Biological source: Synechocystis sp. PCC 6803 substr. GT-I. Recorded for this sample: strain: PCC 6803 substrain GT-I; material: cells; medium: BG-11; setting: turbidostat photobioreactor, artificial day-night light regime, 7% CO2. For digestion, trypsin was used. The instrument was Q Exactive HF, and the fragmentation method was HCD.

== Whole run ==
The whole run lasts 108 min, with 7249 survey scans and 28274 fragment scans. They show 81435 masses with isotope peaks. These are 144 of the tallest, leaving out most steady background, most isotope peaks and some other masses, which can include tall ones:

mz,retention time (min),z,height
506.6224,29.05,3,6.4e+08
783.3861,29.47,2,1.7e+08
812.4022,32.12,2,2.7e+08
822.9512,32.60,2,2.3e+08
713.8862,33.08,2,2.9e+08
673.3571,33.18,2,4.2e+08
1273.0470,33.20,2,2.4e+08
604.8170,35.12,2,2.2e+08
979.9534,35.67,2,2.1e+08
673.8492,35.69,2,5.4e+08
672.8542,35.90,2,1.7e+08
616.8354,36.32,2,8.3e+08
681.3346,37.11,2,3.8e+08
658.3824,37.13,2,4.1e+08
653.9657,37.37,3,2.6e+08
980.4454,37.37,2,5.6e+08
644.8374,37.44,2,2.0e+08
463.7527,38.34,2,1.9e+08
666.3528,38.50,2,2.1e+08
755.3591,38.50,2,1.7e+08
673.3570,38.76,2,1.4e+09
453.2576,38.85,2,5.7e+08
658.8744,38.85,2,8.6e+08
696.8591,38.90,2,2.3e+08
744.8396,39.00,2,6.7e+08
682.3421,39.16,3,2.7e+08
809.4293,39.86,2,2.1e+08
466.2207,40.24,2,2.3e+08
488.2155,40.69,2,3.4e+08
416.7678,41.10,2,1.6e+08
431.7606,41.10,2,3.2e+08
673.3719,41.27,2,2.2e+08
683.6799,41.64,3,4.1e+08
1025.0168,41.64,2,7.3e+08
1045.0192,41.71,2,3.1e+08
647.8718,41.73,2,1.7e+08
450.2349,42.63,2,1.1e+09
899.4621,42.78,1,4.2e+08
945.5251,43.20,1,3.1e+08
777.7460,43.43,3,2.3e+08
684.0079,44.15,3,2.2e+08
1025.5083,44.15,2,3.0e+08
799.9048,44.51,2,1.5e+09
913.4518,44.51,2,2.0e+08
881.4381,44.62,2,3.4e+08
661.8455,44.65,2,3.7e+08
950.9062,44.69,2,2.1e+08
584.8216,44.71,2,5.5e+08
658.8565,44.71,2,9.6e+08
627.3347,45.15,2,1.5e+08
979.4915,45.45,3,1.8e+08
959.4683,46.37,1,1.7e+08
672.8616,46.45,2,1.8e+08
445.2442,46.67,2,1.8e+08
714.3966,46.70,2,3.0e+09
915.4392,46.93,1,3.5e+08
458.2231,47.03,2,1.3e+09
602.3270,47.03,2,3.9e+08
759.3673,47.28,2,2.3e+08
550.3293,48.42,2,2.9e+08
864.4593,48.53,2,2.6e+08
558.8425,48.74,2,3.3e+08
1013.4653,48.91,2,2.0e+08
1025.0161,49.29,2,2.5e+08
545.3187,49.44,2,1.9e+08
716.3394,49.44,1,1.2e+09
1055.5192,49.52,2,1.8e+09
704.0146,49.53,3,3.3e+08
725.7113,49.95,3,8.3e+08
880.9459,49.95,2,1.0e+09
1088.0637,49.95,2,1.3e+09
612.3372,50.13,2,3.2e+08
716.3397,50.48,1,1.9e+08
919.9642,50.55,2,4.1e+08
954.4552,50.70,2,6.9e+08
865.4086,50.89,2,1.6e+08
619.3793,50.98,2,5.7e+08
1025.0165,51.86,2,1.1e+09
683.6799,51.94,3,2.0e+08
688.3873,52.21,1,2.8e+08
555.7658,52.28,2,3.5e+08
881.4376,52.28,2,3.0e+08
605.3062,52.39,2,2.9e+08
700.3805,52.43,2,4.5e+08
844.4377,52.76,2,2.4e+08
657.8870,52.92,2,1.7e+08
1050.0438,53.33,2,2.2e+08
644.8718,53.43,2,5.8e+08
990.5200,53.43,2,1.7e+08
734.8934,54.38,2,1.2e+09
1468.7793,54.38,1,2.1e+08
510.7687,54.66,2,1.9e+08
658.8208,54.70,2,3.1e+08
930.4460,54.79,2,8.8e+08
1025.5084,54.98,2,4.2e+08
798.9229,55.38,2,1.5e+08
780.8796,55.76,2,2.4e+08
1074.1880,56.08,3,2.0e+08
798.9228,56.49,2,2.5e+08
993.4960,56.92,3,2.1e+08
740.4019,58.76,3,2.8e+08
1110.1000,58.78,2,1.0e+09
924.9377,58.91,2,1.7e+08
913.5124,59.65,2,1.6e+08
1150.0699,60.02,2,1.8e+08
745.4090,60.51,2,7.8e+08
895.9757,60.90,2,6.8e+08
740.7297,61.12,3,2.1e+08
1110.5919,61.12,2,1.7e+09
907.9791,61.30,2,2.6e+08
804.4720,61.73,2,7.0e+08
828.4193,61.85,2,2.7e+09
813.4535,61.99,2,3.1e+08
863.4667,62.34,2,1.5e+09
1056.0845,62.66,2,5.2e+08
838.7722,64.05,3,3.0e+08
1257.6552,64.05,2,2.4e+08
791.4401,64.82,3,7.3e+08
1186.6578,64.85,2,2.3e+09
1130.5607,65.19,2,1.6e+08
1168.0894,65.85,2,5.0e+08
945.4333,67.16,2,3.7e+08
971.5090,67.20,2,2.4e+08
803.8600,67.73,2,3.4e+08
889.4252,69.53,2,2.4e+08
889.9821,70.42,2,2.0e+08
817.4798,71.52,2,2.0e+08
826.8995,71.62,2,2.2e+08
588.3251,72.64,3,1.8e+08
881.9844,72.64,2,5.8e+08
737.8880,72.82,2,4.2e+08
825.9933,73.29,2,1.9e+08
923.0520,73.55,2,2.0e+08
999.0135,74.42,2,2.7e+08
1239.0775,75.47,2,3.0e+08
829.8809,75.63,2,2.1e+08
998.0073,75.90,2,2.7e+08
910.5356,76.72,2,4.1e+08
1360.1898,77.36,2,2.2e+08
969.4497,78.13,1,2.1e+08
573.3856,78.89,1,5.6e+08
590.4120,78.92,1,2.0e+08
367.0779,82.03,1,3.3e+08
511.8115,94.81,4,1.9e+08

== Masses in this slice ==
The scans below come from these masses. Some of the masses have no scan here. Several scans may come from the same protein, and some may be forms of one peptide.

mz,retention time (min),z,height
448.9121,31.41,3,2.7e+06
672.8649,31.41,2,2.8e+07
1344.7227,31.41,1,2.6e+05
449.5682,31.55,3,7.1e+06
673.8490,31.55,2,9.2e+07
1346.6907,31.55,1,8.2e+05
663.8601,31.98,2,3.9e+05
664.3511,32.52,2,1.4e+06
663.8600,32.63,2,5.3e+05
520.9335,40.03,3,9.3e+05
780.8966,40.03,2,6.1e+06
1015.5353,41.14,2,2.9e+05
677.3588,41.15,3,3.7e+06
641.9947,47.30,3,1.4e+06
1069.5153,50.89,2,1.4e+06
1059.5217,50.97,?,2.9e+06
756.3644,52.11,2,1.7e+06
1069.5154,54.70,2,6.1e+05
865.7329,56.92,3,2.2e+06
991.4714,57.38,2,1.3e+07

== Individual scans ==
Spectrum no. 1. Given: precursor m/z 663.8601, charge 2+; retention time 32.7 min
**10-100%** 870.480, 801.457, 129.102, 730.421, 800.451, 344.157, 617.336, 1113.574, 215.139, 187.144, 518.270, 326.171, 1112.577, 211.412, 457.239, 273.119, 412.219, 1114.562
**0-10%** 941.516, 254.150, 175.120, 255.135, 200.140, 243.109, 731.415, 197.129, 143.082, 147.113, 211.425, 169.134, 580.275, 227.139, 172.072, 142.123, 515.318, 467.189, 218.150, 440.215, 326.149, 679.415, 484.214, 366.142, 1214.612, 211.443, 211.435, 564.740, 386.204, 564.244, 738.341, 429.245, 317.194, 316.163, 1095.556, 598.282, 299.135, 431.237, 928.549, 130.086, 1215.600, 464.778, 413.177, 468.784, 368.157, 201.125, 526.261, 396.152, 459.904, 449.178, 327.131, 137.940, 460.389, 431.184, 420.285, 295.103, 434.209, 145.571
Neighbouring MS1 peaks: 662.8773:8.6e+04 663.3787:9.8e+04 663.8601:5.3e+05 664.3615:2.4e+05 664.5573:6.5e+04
Peptide call: ITGNAS[-18.0106]AIVSNAAR - strong, 90%
Source protein: C-phycocyanin beta subunit (cpcB, Q54714)
Identified fragments:
y9: 870.480
y8: 801.457
y7: 730.421
int(TGNA): 344.157
y6: 617.336
b2: 215.139
a2: 187.144
y5: 518.270
y12: 1112.577
b5: 457.239
int(TGN): 273.119
y10: 941.516
b3-H2O: 254.150
y1: 175.120
int(GNA): 243.109
b2-H2O: 197.129
int(AA): 143.082
b7-NH3: 580.275
int(GN): 172.072
b5-NH3: 440.215
int(NAS[-18.0106]A): 326.149
b4: 386.204
a5: 429.245
y3: 317.194
y12-NH3: 1095.556
y4: 431.237
b6: 526.261

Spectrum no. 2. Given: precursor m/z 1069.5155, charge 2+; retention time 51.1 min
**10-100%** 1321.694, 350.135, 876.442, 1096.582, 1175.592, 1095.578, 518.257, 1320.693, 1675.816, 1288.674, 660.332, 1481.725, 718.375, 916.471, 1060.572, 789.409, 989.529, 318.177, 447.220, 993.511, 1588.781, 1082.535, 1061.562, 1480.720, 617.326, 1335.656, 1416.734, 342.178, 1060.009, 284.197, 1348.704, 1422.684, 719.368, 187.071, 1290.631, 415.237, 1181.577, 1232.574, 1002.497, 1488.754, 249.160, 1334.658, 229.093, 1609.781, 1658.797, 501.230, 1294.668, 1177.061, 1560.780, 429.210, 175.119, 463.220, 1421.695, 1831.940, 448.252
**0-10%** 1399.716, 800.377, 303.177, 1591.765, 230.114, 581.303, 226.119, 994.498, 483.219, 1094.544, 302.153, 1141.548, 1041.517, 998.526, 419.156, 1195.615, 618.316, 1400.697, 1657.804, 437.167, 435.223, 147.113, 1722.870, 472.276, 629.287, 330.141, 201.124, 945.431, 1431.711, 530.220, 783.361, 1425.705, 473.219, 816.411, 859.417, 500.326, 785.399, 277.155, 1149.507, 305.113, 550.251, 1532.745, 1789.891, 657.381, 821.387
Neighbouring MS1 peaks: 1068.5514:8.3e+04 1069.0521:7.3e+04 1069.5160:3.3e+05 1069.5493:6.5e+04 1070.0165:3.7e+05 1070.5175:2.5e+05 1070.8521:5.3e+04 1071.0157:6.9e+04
Peptide call: GEYLSGS[+27.9949]QLDALSATVAEGNK - strong, 85%; alternatively none of these - very weak, 15%
Source protein: C-phycocyanin beta subunit (cpcB, Q54714)
Identified fragments:
b3: 350.135
y9: 876.442
y12: 1175.592
y5: 518.257
y17: 1675.816
y13: 1288.674
y7: 718.375
y11: 1060.572
y8: 789.409
y10: 989.529
y3: 318.177
y4: 447.220
y16: 1588.781
y6: 617.326
y14: 1416.734
b2: 187.071
int(YL-CO): 249.160
y17-NH3: 1658.797
y5-NH3: 501.230
y4-H2O: 429.210
b4: 463.220
y14-NH3: 1399.716
y17-H2O: 1657.804
a4: 435.223
y1: 147.113
int(LS): 201.124
b9-H2O: 945.431
y9-NH3: 859.417
int(YL): 277.155
b11: 1149.507
b5: 550.251

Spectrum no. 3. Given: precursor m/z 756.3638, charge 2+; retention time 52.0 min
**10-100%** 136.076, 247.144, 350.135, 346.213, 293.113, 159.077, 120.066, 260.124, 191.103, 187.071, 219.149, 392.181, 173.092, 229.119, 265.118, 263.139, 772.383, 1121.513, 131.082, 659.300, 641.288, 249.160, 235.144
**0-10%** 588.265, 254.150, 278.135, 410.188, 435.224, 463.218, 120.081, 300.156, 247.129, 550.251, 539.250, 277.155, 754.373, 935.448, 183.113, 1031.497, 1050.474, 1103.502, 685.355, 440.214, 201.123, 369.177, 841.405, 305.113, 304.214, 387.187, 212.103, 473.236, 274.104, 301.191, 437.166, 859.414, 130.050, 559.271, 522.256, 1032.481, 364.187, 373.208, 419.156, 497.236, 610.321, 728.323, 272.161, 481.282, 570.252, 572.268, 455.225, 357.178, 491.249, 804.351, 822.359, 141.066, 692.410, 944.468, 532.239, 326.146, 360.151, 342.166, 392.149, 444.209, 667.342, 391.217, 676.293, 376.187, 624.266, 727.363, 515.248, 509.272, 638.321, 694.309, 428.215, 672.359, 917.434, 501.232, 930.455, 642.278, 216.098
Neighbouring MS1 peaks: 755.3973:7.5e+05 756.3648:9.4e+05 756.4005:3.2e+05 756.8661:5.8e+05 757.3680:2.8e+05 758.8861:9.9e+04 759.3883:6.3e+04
Against scan 2, this peptide measures about 626.30 Da lighter. Recurring here: scan 2's b2, b3, b4 and b5.
Peptide call: GEYLSGSQLDALSAT - very strong, 99%
Source protein: C-phycocyanin beta subunit (cpcB, Q54714)
Identified fragments:
Y immonium: 136.076
b3: 350.135
int(EY): 293.113
a2: 159.077
y1: 120.066
y3-H2O: 260.124
y2: 191.103
b2: 187.071
y2-H2O: 173.092
int(LD): 229.119
int(EY-CO): 265.118
b11: 1121.513
int(YL-CO): 249.160
int(ALS-H2O): 254.150
y3: 278.135
a4: 435.224
b4: 463.218
int(LDA): 300.156
b5: 550.251
int(YL): 277.155
b9: 935.448
int(LS-H2O): 183.113
y11-H2O: 1031.497
b10: 1050.474
b11-H2O: 1103.502
int(LS): 201.123
int(DALS): 387.187
y6-H2O: 559.271
a5: 522.256
int(YLS): 364.187
y4-H2O: 373.208
int(ALS): 272.161
int(QLD): 357.178
b8-H2O: 804.351
b8: 822.359
y10-H2O: 944.468
b5-H2O: 532.239
int(SGSQ): 360.151
int(SQLD): 444.209
y4: 391.217
b7-H2O: 676.293
b7: 694.309
int(QLDA): 428.215
y7-H2O: 672.359
b9-H2O: 917.434
int(SQ): 216.098

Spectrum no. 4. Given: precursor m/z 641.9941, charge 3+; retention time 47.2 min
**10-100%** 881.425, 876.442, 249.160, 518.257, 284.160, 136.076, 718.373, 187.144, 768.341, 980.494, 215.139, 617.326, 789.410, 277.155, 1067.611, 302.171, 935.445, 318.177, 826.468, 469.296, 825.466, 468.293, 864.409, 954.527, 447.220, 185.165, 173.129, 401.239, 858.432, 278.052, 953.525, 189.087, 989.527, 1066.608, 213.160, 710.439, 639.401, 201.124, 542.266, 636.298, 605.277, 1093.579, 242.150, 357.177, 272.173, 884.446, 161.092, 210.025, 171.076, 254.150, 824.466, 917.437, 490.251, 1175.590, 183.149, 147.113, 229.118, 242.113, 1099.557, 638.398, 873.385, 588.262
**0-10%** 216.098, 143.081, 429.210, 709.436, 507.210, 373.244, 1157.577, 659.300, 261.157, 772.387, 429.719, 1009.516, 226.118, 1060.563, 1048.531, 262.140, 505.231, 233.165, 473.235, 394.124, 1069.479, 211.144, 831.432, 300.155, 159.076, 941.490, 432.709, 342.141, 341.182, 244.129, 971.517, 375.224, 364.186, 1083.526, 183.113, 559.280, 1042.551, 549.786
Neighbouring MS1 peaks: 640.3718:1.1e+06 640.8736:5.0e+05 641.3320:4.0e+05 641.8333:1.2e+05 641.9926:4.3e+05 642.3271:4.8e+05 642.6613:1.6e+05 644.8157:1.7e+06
Against scan 2, this peptide measures about 214.06 Da lighter. The peaks in common include that scan's y5, y6, y7, y8, y9, y10, y11 and y12. Moved by the same mass: scan 2's b11 to 935.445 (b9 here).
Peptide call: YLSGSQLDALSATVAEGNK - very strong, 99%
Source protein: C-phycocyanin beta subunit (cpcB, Q54714)
Identified fragments:
y9: 876.442
a2: 249.160
y5: 518.257
Y immonium: 136.076
y7: 718.373
y6: 617.326
y8: 789.410
b2: 277.155
b9: 935.445
y3: 318.177
b8: 864.409
y4: 447.220
y9-H2O: 858.432
y10: 989.527
b6: 636.298
int(QLD): 357.177
b9-H2O: 917.437
y12: 1175.590
y1: 147.113
y4-H2O: 429.210
y12-H2O: 1157.577
y2: 261.157
y8-NH3: 772.387
y9-H2O^2: 429.719
y11: 1060.563
b10: 1048.531
int(LDA): 300.155
y2-NH3: 244.129
y10-H2O: 971.517
b3: 364.186
y11-H2O: 1042.551

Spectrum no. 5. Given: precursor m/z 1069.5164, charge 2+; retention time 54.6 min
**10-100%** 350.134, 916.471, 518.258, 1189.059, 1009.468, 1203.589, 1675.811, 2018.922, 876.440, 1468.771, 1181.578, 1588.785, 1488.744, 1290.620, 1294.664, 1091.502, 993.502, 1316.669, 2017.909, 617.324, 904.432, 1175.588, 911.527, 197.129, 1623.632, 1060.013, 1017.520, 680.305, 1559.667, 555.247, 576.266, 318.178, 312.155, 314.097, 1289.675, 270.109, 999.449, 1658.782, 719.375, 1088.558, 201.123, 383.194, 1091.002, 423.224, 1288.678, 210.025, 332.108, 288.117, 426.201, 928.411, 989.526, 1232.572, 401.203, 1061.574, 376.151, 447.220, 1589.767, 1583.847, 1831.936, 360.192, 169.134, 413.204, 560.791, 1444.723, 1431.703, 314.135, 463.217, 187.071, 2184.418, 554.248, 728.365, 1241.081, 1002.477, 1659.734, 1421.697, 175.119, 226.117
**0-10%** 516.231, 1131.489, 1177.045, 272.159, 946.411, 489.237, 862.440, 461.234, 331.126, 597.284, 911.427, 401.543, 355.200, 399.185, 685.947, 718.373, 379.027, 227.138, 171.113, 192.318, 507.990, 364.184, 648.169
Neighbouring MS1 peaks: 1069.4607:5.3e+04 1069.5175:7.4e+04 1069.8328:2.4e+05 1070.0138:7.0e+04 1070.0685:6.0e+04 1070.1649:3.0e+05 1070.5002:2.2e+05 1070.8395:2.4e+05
Peptide call: GEYLSGSQLDALS[+27.9949]ATVAEGNK - weak, 45%; alternatively none of these - weak, 55%
Source protein: C-phycocyanin beta subunit (cpcB, Q54714), if the peptide is right
Identified fragments:
b3: 350.134
y5: 518.258
y12: 1203.589
y17: 1675.811
y16: 1588.785
y13: 1316.669
y6: 617.324
y9: 904.432
y10: 1017.520
y3: 318.178
int(S[+27.9949]AT-H2O): 270.109
y17-NH3: 1658.782
y11: 1088.558
int(S[+27.9949]AT): 288.117
int(LS[+27.9949]AT): 401.203
y4: 447.220
y14: 1444.723
b4: 463.217
b2: 187.071
int(ATV): 272.159
y7: 718.373
int(YLS): 364.184

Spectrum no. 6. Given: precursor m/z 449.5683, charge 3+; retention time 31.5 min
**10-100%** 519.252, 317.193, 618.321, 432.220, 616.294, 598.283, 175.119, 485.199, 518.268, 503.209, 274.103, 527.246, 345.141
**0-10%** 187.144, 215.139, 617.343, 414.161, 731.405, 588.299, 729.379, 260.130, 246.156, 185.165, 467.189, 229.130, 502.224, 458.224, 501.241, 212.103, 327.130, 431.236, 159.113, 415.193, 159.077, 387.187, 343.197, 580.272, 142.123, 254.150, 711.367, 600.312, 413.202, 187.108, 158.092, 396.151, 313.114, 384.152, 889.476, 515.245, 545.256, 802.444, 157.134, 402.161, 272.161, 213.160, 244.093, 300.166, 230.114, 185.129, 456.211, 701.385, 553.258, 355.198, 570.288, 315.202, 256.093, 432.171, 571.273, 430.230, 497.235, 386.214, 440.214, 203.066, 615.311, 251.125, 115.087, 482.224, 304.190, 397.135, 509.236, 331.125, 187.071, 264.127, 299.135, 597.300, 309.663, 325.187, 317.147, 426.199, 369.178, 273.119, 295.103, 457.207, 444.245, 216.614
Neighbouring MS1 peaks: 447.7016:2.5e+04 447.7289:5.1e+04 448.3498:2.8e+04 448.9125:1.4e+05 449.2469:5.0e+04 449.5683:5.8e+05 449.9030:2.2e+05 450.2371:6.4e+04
Relative to scan 1, the neutral mass is about 19.98 Da heavier. Recurring here: that scan's b2, y1 and y3.
Peptide call: ITGN[+0.9840]ASAIVSN[+0.9840]AAR - very strong, 99%
Source protein: C-phycocyanin beta subunit (cpcB, Q54714)
Identified fragments:
y5: 519.252
y3: 317.193
y6: 618.321
y4: 432.220
b7: 616.294
b7-H2O: 598.283
y1: 175.119
int(TGN[+0.9840]): 274.103
b6-H2O: 527.246
int(TGN[+0.9840]A): 345.141
a2: 187.144
b2: 215.139
y7: 731.405
a7: 588.299
b8: 729.379
y5^2: 260.130
y2: 246.156
int(IV-CO): 185.165
y2-NH3: 229.130
y5-NH3: 502.224
b5: 458.224
y5-H2O: 501.241
int(ASA-H2O): 212.103
int(VS-CO): 159.113
y4-NH3: 415.193
int(TG): 159.077
b4: 387.187
int(ASAI): 343.197
b3-H2O: 254.150
b8-H2O: 711.367
y6-H2O: 600.312
int(VS): 187.108
y1-NH3: 158.092
y9: 889.476
b6: 545.256
y8: 802.444
int(AI-CO): 157.134
b3: 272.161
int(IV): 213.160
int(GN[+0.9840]A): 244.093
y3-NH3: 300.166
int(ASA): 230.114
int(AI): 185.129
a8: 701.385
int(TGN[+0.9840]-H2O): 256.093
a5: 430.230
b5-H2O: 440.214
int(SN[+0.9840]): 203.066
y5-H2O^2: 251.125
int(GN[+0.9840]AS): 331.125
int(N[+0.9840]A): 187.071
y6^2: 309.663
b4-H2O: 369.178
y4^2: 216.614

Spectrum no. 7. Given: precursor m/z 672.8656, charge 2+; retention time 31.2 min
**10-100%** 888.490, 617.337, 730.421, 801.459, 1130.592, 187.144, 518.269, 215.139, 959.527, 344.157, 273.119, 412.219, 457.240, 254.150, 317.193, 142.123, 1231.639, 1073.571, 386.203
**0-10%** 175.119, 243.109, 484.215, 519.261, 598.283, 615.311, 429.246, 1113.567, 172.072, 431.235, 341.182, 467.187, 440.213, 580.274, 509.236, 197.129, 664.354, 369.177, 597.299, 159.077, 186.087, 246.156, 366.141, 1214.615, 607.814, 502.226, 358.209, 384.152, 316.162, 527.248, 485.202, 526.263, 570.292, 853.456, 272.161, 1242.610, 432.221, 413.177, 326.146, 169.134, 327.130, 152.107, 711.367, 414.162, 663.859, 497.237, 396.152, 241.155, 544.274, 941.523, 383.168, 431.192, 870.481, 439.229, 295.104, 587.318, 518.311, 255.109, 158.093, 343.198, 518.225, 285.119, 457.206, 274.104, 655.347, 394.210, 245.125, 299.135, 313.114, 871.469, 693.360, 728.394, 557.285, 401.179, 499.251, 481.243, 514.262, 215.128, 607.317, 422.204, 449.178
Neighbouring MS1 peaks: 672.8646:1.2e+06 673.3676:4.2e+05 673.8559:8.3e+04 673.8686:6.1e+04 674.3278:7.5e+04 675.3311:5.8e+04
Relative to scan 6, this peptide measures about 1.97 Da lighter. The peaks in common include scan 6's b2, b3, y1, y2 and y3.
Peptide call: ITGNASAIVSNAAR - very strong, 99%
Source protein: C-phycocyanin beta subunit (cpcB, Q54714)
Identified fragments:
y9: 888.490
y6: 617.337
y7: 730.421
y8: 801.459
y12: 1130.592
a2: 187.144
y5: 518.269
b2: 215.139
y10: 959.527
int(TGNA): 344.157
int(TGN): 273.119
b5: 457.240
b3-H2O: 254.150
y3: 317.193
y13: 1231.639
y11: 1073.571
b4: 386.203
y1: 175.119
int(GNA): 243.109
b7-NH3: 598.283
b7: 615.311
a5: 429.246
y12-NH3: 1113.567
int(GN): 172.072
y4: 431.235
b5-NH3: 440.213
b2-H2O: 197.129
precursor-NH3^2: 664.354
b4-NH3: 369.177
b7-H2O: 597.299
int(TG): 159.077
int(NA): 186.087
y2: 246.156
y13-NH3: 1214.615
y13-NH3^2: 607.814
a4: 358.209
b6-NH3: 527.248
b6-H2O: 526.263
b3: 272.161
b8-NH3: 711.367
precursor-H2O^2: 663.859
b6: 544.274
y10-H2O: 941.523
y9-H2O: 870.481
b5-H2O: 439.229
a7: 587.318
int(TGN-H2O): 255.109
y1-NH3: 158.093
int(ASAI): 343.198
y9-NH3: 871.469
b8: 728.394
y12-NH3^2: 557.285
y13-H2O^2: 607.317

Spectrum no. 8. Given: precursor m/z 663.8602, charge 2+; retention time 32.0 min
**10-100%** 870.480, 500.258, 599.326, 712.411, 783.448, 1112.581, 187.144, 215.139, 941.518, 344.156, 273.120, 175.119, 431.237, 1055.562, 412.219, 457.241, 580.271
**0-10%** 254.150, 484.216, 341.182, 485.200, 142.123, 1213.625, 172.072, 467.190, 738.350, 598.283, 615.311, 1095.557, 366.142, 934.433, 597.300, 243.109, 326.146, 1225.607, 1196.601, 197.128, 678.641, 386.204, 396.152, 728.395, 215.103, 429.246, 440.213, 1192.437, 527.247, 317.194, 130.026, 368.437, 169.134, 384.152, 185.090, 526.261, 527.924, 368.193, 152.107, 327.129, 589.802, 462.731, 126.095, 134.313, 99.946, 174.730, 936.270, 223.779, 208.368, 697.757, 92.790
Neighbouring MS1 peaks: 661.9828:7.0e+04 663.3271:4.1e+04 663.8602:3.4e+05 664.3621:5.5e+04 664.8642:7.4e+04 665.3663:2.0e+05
Same precursor as scan 1. A modification may sit on another residue here, which would move the fragments between the two sites. The peaks in common include that scan's b4, b5, y1, y3, y4, y9, y10 and y12.
Peptide call: ITGNASAIVS[-18.0106]NAAR - strong, 90%
Source protein: C-phycocyanin beta subunit (cpcB, Q54714)
Identified fragments:
y9: 870.480
y5: 500.258
y6: 599.326
y7: 712.411
y8: 783.448
y12: 1112.581
a2: 187.144
b2: 215.139
y10: 941.518
int(TGNA): 344.156
int(TGN): 273.120
y1: 175.119
y4: 431.237
y11: 1055.562
b5: 457.241
b3-H2O: 254.150
y13: 1213.625
int(GN): 172.072
b7-NH3: 598.283
b7: 615.311
y12-NH3: 1095.557
b7-H2O: 597.300
int(GNA): 243.109
int(S[-18.0106]NAA): 326.146
y13-NH3: 1196.601
b2-H2O: 197.128
b4: 386.204
b8: 728.395
a5: 429.246
b5-NH3: 440.213
b6-NH3: 527.247
y3: 317.194
b6-H2O: 526.261
b4-H2O: 368.193

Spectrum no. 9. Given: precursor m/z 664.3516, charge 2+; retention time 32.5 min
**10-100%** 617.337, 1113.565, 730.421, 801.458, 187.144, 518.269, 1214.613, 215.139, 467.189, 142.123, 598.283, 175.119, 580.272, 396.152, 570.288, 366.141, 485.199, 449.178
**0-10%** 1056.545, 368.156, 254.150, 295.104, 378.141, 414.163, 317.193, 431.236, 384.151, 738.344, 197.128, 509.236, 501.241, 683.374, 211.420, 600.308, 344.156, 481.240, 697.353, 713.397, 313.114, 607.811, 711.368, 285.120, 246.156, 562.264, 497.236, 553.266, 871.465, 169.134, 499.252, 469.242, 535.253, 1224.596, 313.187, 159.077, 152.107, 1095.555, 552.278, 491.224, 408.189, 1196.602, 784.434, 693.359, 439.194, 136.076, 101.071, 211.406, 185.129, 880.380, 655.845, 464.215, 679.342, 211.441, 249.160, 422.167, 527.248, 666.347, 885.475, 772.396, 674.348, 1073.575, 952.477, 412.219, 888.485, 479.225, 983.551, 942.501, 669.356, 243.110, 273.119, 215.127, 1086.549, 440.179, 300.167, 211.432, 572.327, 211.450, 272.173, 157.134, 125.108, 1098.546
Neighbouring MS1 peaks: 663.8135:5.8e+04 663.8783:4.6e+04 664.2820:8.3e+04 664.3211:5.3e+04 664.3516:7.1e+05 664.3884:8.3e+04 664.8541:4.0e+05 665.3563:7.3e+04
Relative to scan 7, this peptide measures about 17.03 Da lighter. The peaks in common include that scan's y2, y3, y4, y5, y6, y7, y8 and y9. Shifted by that mass: scan 7's b6 to 527.248, b7 to 598.283, b8 to 711.368, y11 to 1056.545, y12 to 1113.565.
Peptide call: ITGN[-17.0265]ASAIVSNAAR - moderate, 70%; alternatively none of these - very weak, 30%
Source protein: C-phycocyanin beta subunit (cpcB, Q54714), if the peptide is right
Identified fragments:
y6: 617.337
y12: 1113.565
y7: 730.421
y8: 801.458
a2: 187.144
y5: 518.269
y13: 1214.613
b2: 215.139
b7: 598.283
y1: 175.119
b7-H2O: 580.272
a7: 570.288
y11: 1056.545
b3-H2O: 254.150
y3: 317.193
y4: 431.236
b2-H2O: 197.128
b6-H2O: 509.236
y5-NH3: 501.241
a8: 683.374
y6-NH3: 600.308
int(SNAA): 344.156
y7-NH3: 713.397
int(GN[-17.0265]AS): 313.114
y13^2: 607.811
b8: 711.368
y2: 246.156
y9-NH3: 871.465
a6: 499.252
int(TG): 159.077
y12-H2O: 1095.555
y13-H2O: 1196.602
y8-NH3: 784.434
b8-H2O: 693.359
int(AI): 185.129
precursor-NH3^2: 655.845
b6: 527.248
y9: 888.485
y10-NH3: 942.501
int(SNA): 273.119
y3-NH3: 300.167
int(AI-CO): 157.134

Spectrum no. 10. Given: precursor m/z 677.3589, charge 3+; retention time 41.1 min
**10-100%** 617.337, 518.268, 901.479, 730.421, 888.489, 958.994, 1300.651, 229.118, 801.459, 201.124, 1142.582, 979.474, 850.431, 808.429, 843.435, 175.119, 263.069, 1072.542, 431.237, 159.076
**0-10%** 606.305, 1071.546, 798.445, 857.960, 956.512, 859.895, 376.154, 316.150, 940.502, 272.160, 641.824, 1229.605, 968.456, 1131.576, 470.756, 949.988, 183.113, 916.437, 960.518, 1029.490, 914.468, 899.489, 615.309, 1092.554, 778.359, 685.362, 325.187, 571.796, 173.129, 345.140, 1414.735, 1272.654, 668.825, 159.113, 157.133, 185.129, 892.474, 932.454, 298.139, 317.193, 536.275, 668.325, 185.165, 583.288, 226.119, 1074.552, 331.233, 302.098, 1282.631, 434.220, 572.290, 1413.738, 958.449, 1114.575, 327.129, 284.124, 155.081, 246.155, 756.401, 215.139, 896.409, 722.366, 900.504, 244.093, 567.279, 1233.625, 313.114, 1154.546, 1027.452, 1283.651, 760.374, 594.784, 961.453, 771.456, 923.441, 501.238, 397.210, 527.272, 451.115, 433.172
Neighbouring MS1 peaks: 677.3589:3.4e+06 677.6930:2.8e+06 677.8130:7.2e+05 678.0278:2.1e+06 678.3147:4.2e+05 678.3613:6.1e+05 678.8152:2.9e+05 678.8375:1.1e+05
Against scan 6, this peptide measures about 683.37 Da heavier. The peaks in common include that scan's y1, y2 and y3.
Peptide call: IDSVNRITGN[+0.9840]ASAIVSNAAR - very strong, 99%
Source protein: C-phycocyanin beta subunit (cpcB, Q54714)
Identified fragments:
y6: 617.337
y5: 518.268
y18^2: 901.479
y7: 730.421
y9: 888.489
y19^2: 958.994
b13: 1300.651
b2: 229.118
y8: 801.459
a2: 201.124
b11: 1142.582
y16^2: 808.429
y1: 175.119
b10+i: 1072.542
y4: 431.237
int(TG): 159.076
b12-H2O^2: 606.305
b10: 1071.546
b7: 798.445
y17^2: 857.960
b9: 956.512
b3: 316.150
int(ITG): 272.160
b13-H2O^2: 641.824
b12: 1229.605
y12: 1131.576
y19-H2O^2: 949.988
b8: 899.489
b12^2: 615.309
b6: 685.362
b11^2: 571.796
int(TGN[+0.9840]A): 345.140
b14+i: 1414.735
a13: 1272.654
int(AI-CO): 157.133
int(AI): 185.129
y18-H2O^2: 892.474
b3-H2O: 298.139
y3: 317.193
b10^2: 536.275
y11: 1074.552
b13-H2O: 1282.631
b14: 1413.738
y2: 246.155
int(IT): 215.139
int(GN[+0.9840]A): 244.093
y5-NH3: 501.238
b4-H2O: 397.210
b10-H2O^2: 527.272

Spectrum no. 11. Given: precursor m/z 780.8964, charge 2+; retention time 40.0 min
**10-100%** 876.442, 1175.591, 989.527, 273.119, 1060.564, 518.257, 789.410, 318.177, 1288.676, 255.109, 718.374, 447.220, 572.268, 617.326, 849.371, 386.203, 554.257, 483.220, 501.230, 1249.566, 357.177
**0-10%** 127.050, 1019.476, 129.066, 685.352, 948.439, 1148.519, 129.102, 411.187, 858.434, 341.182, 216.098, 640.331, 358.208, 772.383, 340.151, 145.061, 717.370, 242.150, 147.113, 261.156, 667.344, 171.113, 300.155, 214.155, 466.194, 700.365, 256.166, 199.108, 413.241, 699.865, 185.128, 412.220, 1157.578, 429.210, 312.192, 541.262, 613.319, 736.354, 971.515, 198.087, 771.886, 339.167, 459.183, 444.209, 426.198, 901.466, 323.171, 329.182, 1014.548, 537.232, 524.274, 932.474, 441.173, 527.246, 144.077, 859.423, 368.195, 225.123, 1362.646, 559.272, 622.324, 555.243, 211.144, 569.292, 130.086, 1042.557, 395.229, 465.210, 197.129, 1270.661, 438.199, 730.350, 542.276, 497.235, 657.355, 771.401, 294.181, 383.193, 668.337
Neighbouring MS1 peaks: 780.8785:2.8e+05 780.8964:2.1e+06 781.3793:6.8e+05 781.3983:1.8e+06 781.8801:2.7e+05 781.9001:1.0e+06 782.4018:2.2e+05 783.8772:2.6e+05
Relative to scan 4, the neutral mass is about 363.18 Da lighter. The peaks in common include that scan's y5, y6, y7, y8, y9, y10, y11 and y12. Shifted by that mass: that scan's b6 to 273.119 (b3 here), b8 to 501.230 (b5 here), b9 to 572.268 (b6 here), b10 to 685.352 (b7 here).
Peptide call: GSQLDALSATVAEGNK - very strong, 99%
Source protein: C-phycocyanin beta subunit (cpcB, Q54714)
Identified fragments:
y9: 876.442
y12: 1175.591
y10: 989.527
b3: 273.119
y11: 1060.564
y5: 518.257
y8: 789.410
y3: 318.177
y13: 1288.676
b3-H2O: 255.109
y7: 718.374
y4: 447.220
b6: 572.268
y6: 617.326
b4: 386.203
b6-H2O: 554.257
b5-H2O: 483.220
b5: 501.230
int(QLD): 357.177
b2-H2O: 127.050
b7: 685.352
y1-H2O: 129.102
y9-H2O: 858.434
int(SQ): 216.098
a4: 358.208
b8: 772.383
b2: 145.061
int(QL): 242.150
y1: 147.113
y2: 261.156
b7-H2O: 667.344
int(VA): 171.113
int(LDA): 300.155
int(QL-CO): 214.155
y7-H2O: 700.365
int(LDAL): 413.241
y14-H2O^2: 699.865
int(AL): 185.128
y12-H2O: 1157.578
y4-H2O: 429.210
y10-H2O: 971.515
int(SQ-H2O): 198.087
precursor-H2O^2: 771.886
int(SQLD): 444.209
int(SQL): 329.182
y9-NH3: 859.423
b4-H2O: 368.195
b6-NH3: 555.243
y1-NH3: 130.086
y11-H2O: 1042.557
y13-H2O: 1270.661
a7: 657.355
y8-H2O: 771.401

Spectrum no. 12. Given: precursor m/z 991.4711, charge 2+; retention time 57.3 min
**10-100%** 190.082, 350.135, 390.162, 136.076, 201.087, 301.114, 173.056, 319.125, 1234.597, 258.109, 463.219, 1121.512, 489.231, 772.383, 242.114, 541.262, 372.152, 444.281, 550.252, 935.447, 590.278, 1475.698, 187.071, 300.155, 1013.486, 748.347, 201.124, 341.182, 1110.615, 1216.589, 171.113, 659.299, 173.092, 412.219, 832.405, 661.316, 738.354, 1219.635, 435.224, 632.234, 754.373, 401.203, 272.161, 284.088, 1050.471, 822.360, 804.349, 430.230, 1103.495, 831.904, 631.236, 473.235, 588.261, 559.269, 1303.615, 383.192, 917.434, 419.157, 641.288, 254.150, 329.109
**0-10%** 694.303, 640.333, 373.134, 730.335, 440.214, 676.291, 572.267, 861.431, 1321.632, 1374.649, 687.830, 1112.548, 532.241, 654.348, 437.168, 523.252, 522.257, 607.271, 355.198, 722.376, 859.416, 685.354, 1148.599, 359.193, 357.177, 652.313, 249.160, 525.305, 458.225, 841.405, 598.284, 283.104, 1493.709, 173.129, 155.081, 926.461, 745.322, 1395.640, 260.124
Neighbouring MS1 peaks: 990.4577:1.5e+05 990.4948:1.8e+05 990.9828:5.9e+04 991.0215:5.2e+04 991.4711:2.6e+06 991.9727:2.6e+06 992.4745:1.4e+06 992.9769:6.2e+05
Relative to scan 3, the neutral mass is about 470.21 Da heavier. The peaks in common include scan 3's b3, b4, b5, b7, b8, b9, b10 and b11. Moved by the same mass: that scan's y1 to 590.278 (y6 here), y2 to 661.316 (y7 here), y3 to 748.347 (y8 here), y4 to 861.431 (y9 here).
Peptide call: GEYLSGSQLDALSATVAEGN - very strong, 99%
Source protein: C-phycocyanin beta subunit (cpcB, Q54714)
Identified fragments:
y2: 190.082
b3: 350.135
y4: 390.162
Y immonium: 136.076
int(AE): 201.087
y3-H2O: 301.114
y2-NH3: 173.056
y3: 319.125
b12: 1234.597
int(AEG): 258.109
b4: 463.219
b11: 1121.512
y5: 489.231
int(SAT-H2O): 242.114
y4-H2O: 372.152
b5: 550.252
b9: 935.447
y6: 590.278
b15-H2O: 1475.698
b2: 187.071
int(LDA): 300.155
y8: 748.347
int(LS): 201.124
b12-H2O: 1216.589
int(VA): 171.113
int(AT): 173.092
y7: 661.316
a4: 435.224
int(TVAE): 401.203
int(ALS): 272.161
b10: 1050.471
b8: 822.360
b8-H2O: 804.349
b11-H2O: 1103.495
b13-H2O: 1303.615
b9-H2O: 917.434
int(ALS-H2O): 254.150
b7: 694.303
y4-NH3: 373.134
y8-H2O: 730.335
b7-H2O: 676.291
y6-H2O: 572.267
y9: 861.431
b13: 1321.632
b14-H2O: 1374.649
b5-H2O: 532.241
a5: 522.257
b6: 607.271
int(SATV): 359.193
int(QLD): 357.177
b15: 1493.709
int(LS-CO): 173.129
int(AT-H2O): 155.081
int(SAT): 260.124

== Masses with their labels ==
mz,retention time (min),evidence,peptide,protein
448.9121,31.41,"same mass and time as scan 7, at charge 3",ITGNASAIVSNAAR,cpcB
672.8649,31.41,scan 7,ITGNASAIVSNAAR,cpcB
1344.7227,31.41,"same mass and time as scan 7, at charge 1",ITGNASAIVSNAAR,cpcB
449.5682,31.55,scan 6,ITGN[+0.9840]ASAIVSN[+0.9840]AAR,cpcB
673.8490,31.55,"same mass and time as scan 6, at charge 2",ITGN[+0.9840]ASAIVSN[+0.9840]AAR,cpcB
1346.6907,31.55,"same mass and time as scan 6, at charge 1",ITGN[+0.9840]ASAIVSN[+0.9840]AAR,cpcB
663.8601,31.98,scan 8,ITGNASAIVS[-18.0106]NAAR,cpcB
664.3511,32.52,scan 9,ITGN[-17.0265]ASAIVSNAAR (uncertain),"cpcB, if the peptide is right"
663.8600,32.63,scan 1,ITGNAS[-18.0106]AIVSNAAR,cpcB
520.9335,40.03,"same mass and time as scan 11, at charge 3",GSQLDALSATVAEGNK,cpcB
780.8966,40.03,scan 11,GSQLDALSATVAEGNK,cpcB
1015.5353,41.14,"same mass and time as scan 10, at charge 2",IDSVNRITGN[+0.9840]ASAIVSNAAR,cpcB
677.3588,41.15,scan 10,IDSVNRITGN[+0.9840]ASAIVSNAAR,cpcB
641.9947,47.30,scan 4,YLSGSQLDALSATVAEGNK,cpcB
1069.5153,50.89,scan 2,GEYLSGS[+27.9949]QLDALSATVAEGNK,cpcB
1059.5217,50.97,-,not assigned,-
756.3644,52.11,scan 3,GEYLSGSQLDALSAT,cpcB
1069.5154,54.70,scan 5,GEYLSGSQLDALS[+27.9949]ATVAEGNK (only a guess),"cpcB, if the peptide is right"
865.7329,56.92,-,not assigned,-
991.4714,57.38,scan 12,GEYLSGSQLDALSATVAEGN,cpcB

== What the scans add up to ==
- Scans 1, 2, 3, 4, 6, 7, 8, 10, 11 and 12: 7 peptides of C-phycocyanin beta subunit (cpcB, Q54714). These scans cover residues 16-36 and 38-57 of its 172 residues. Scans 5 and 9 may belong here too.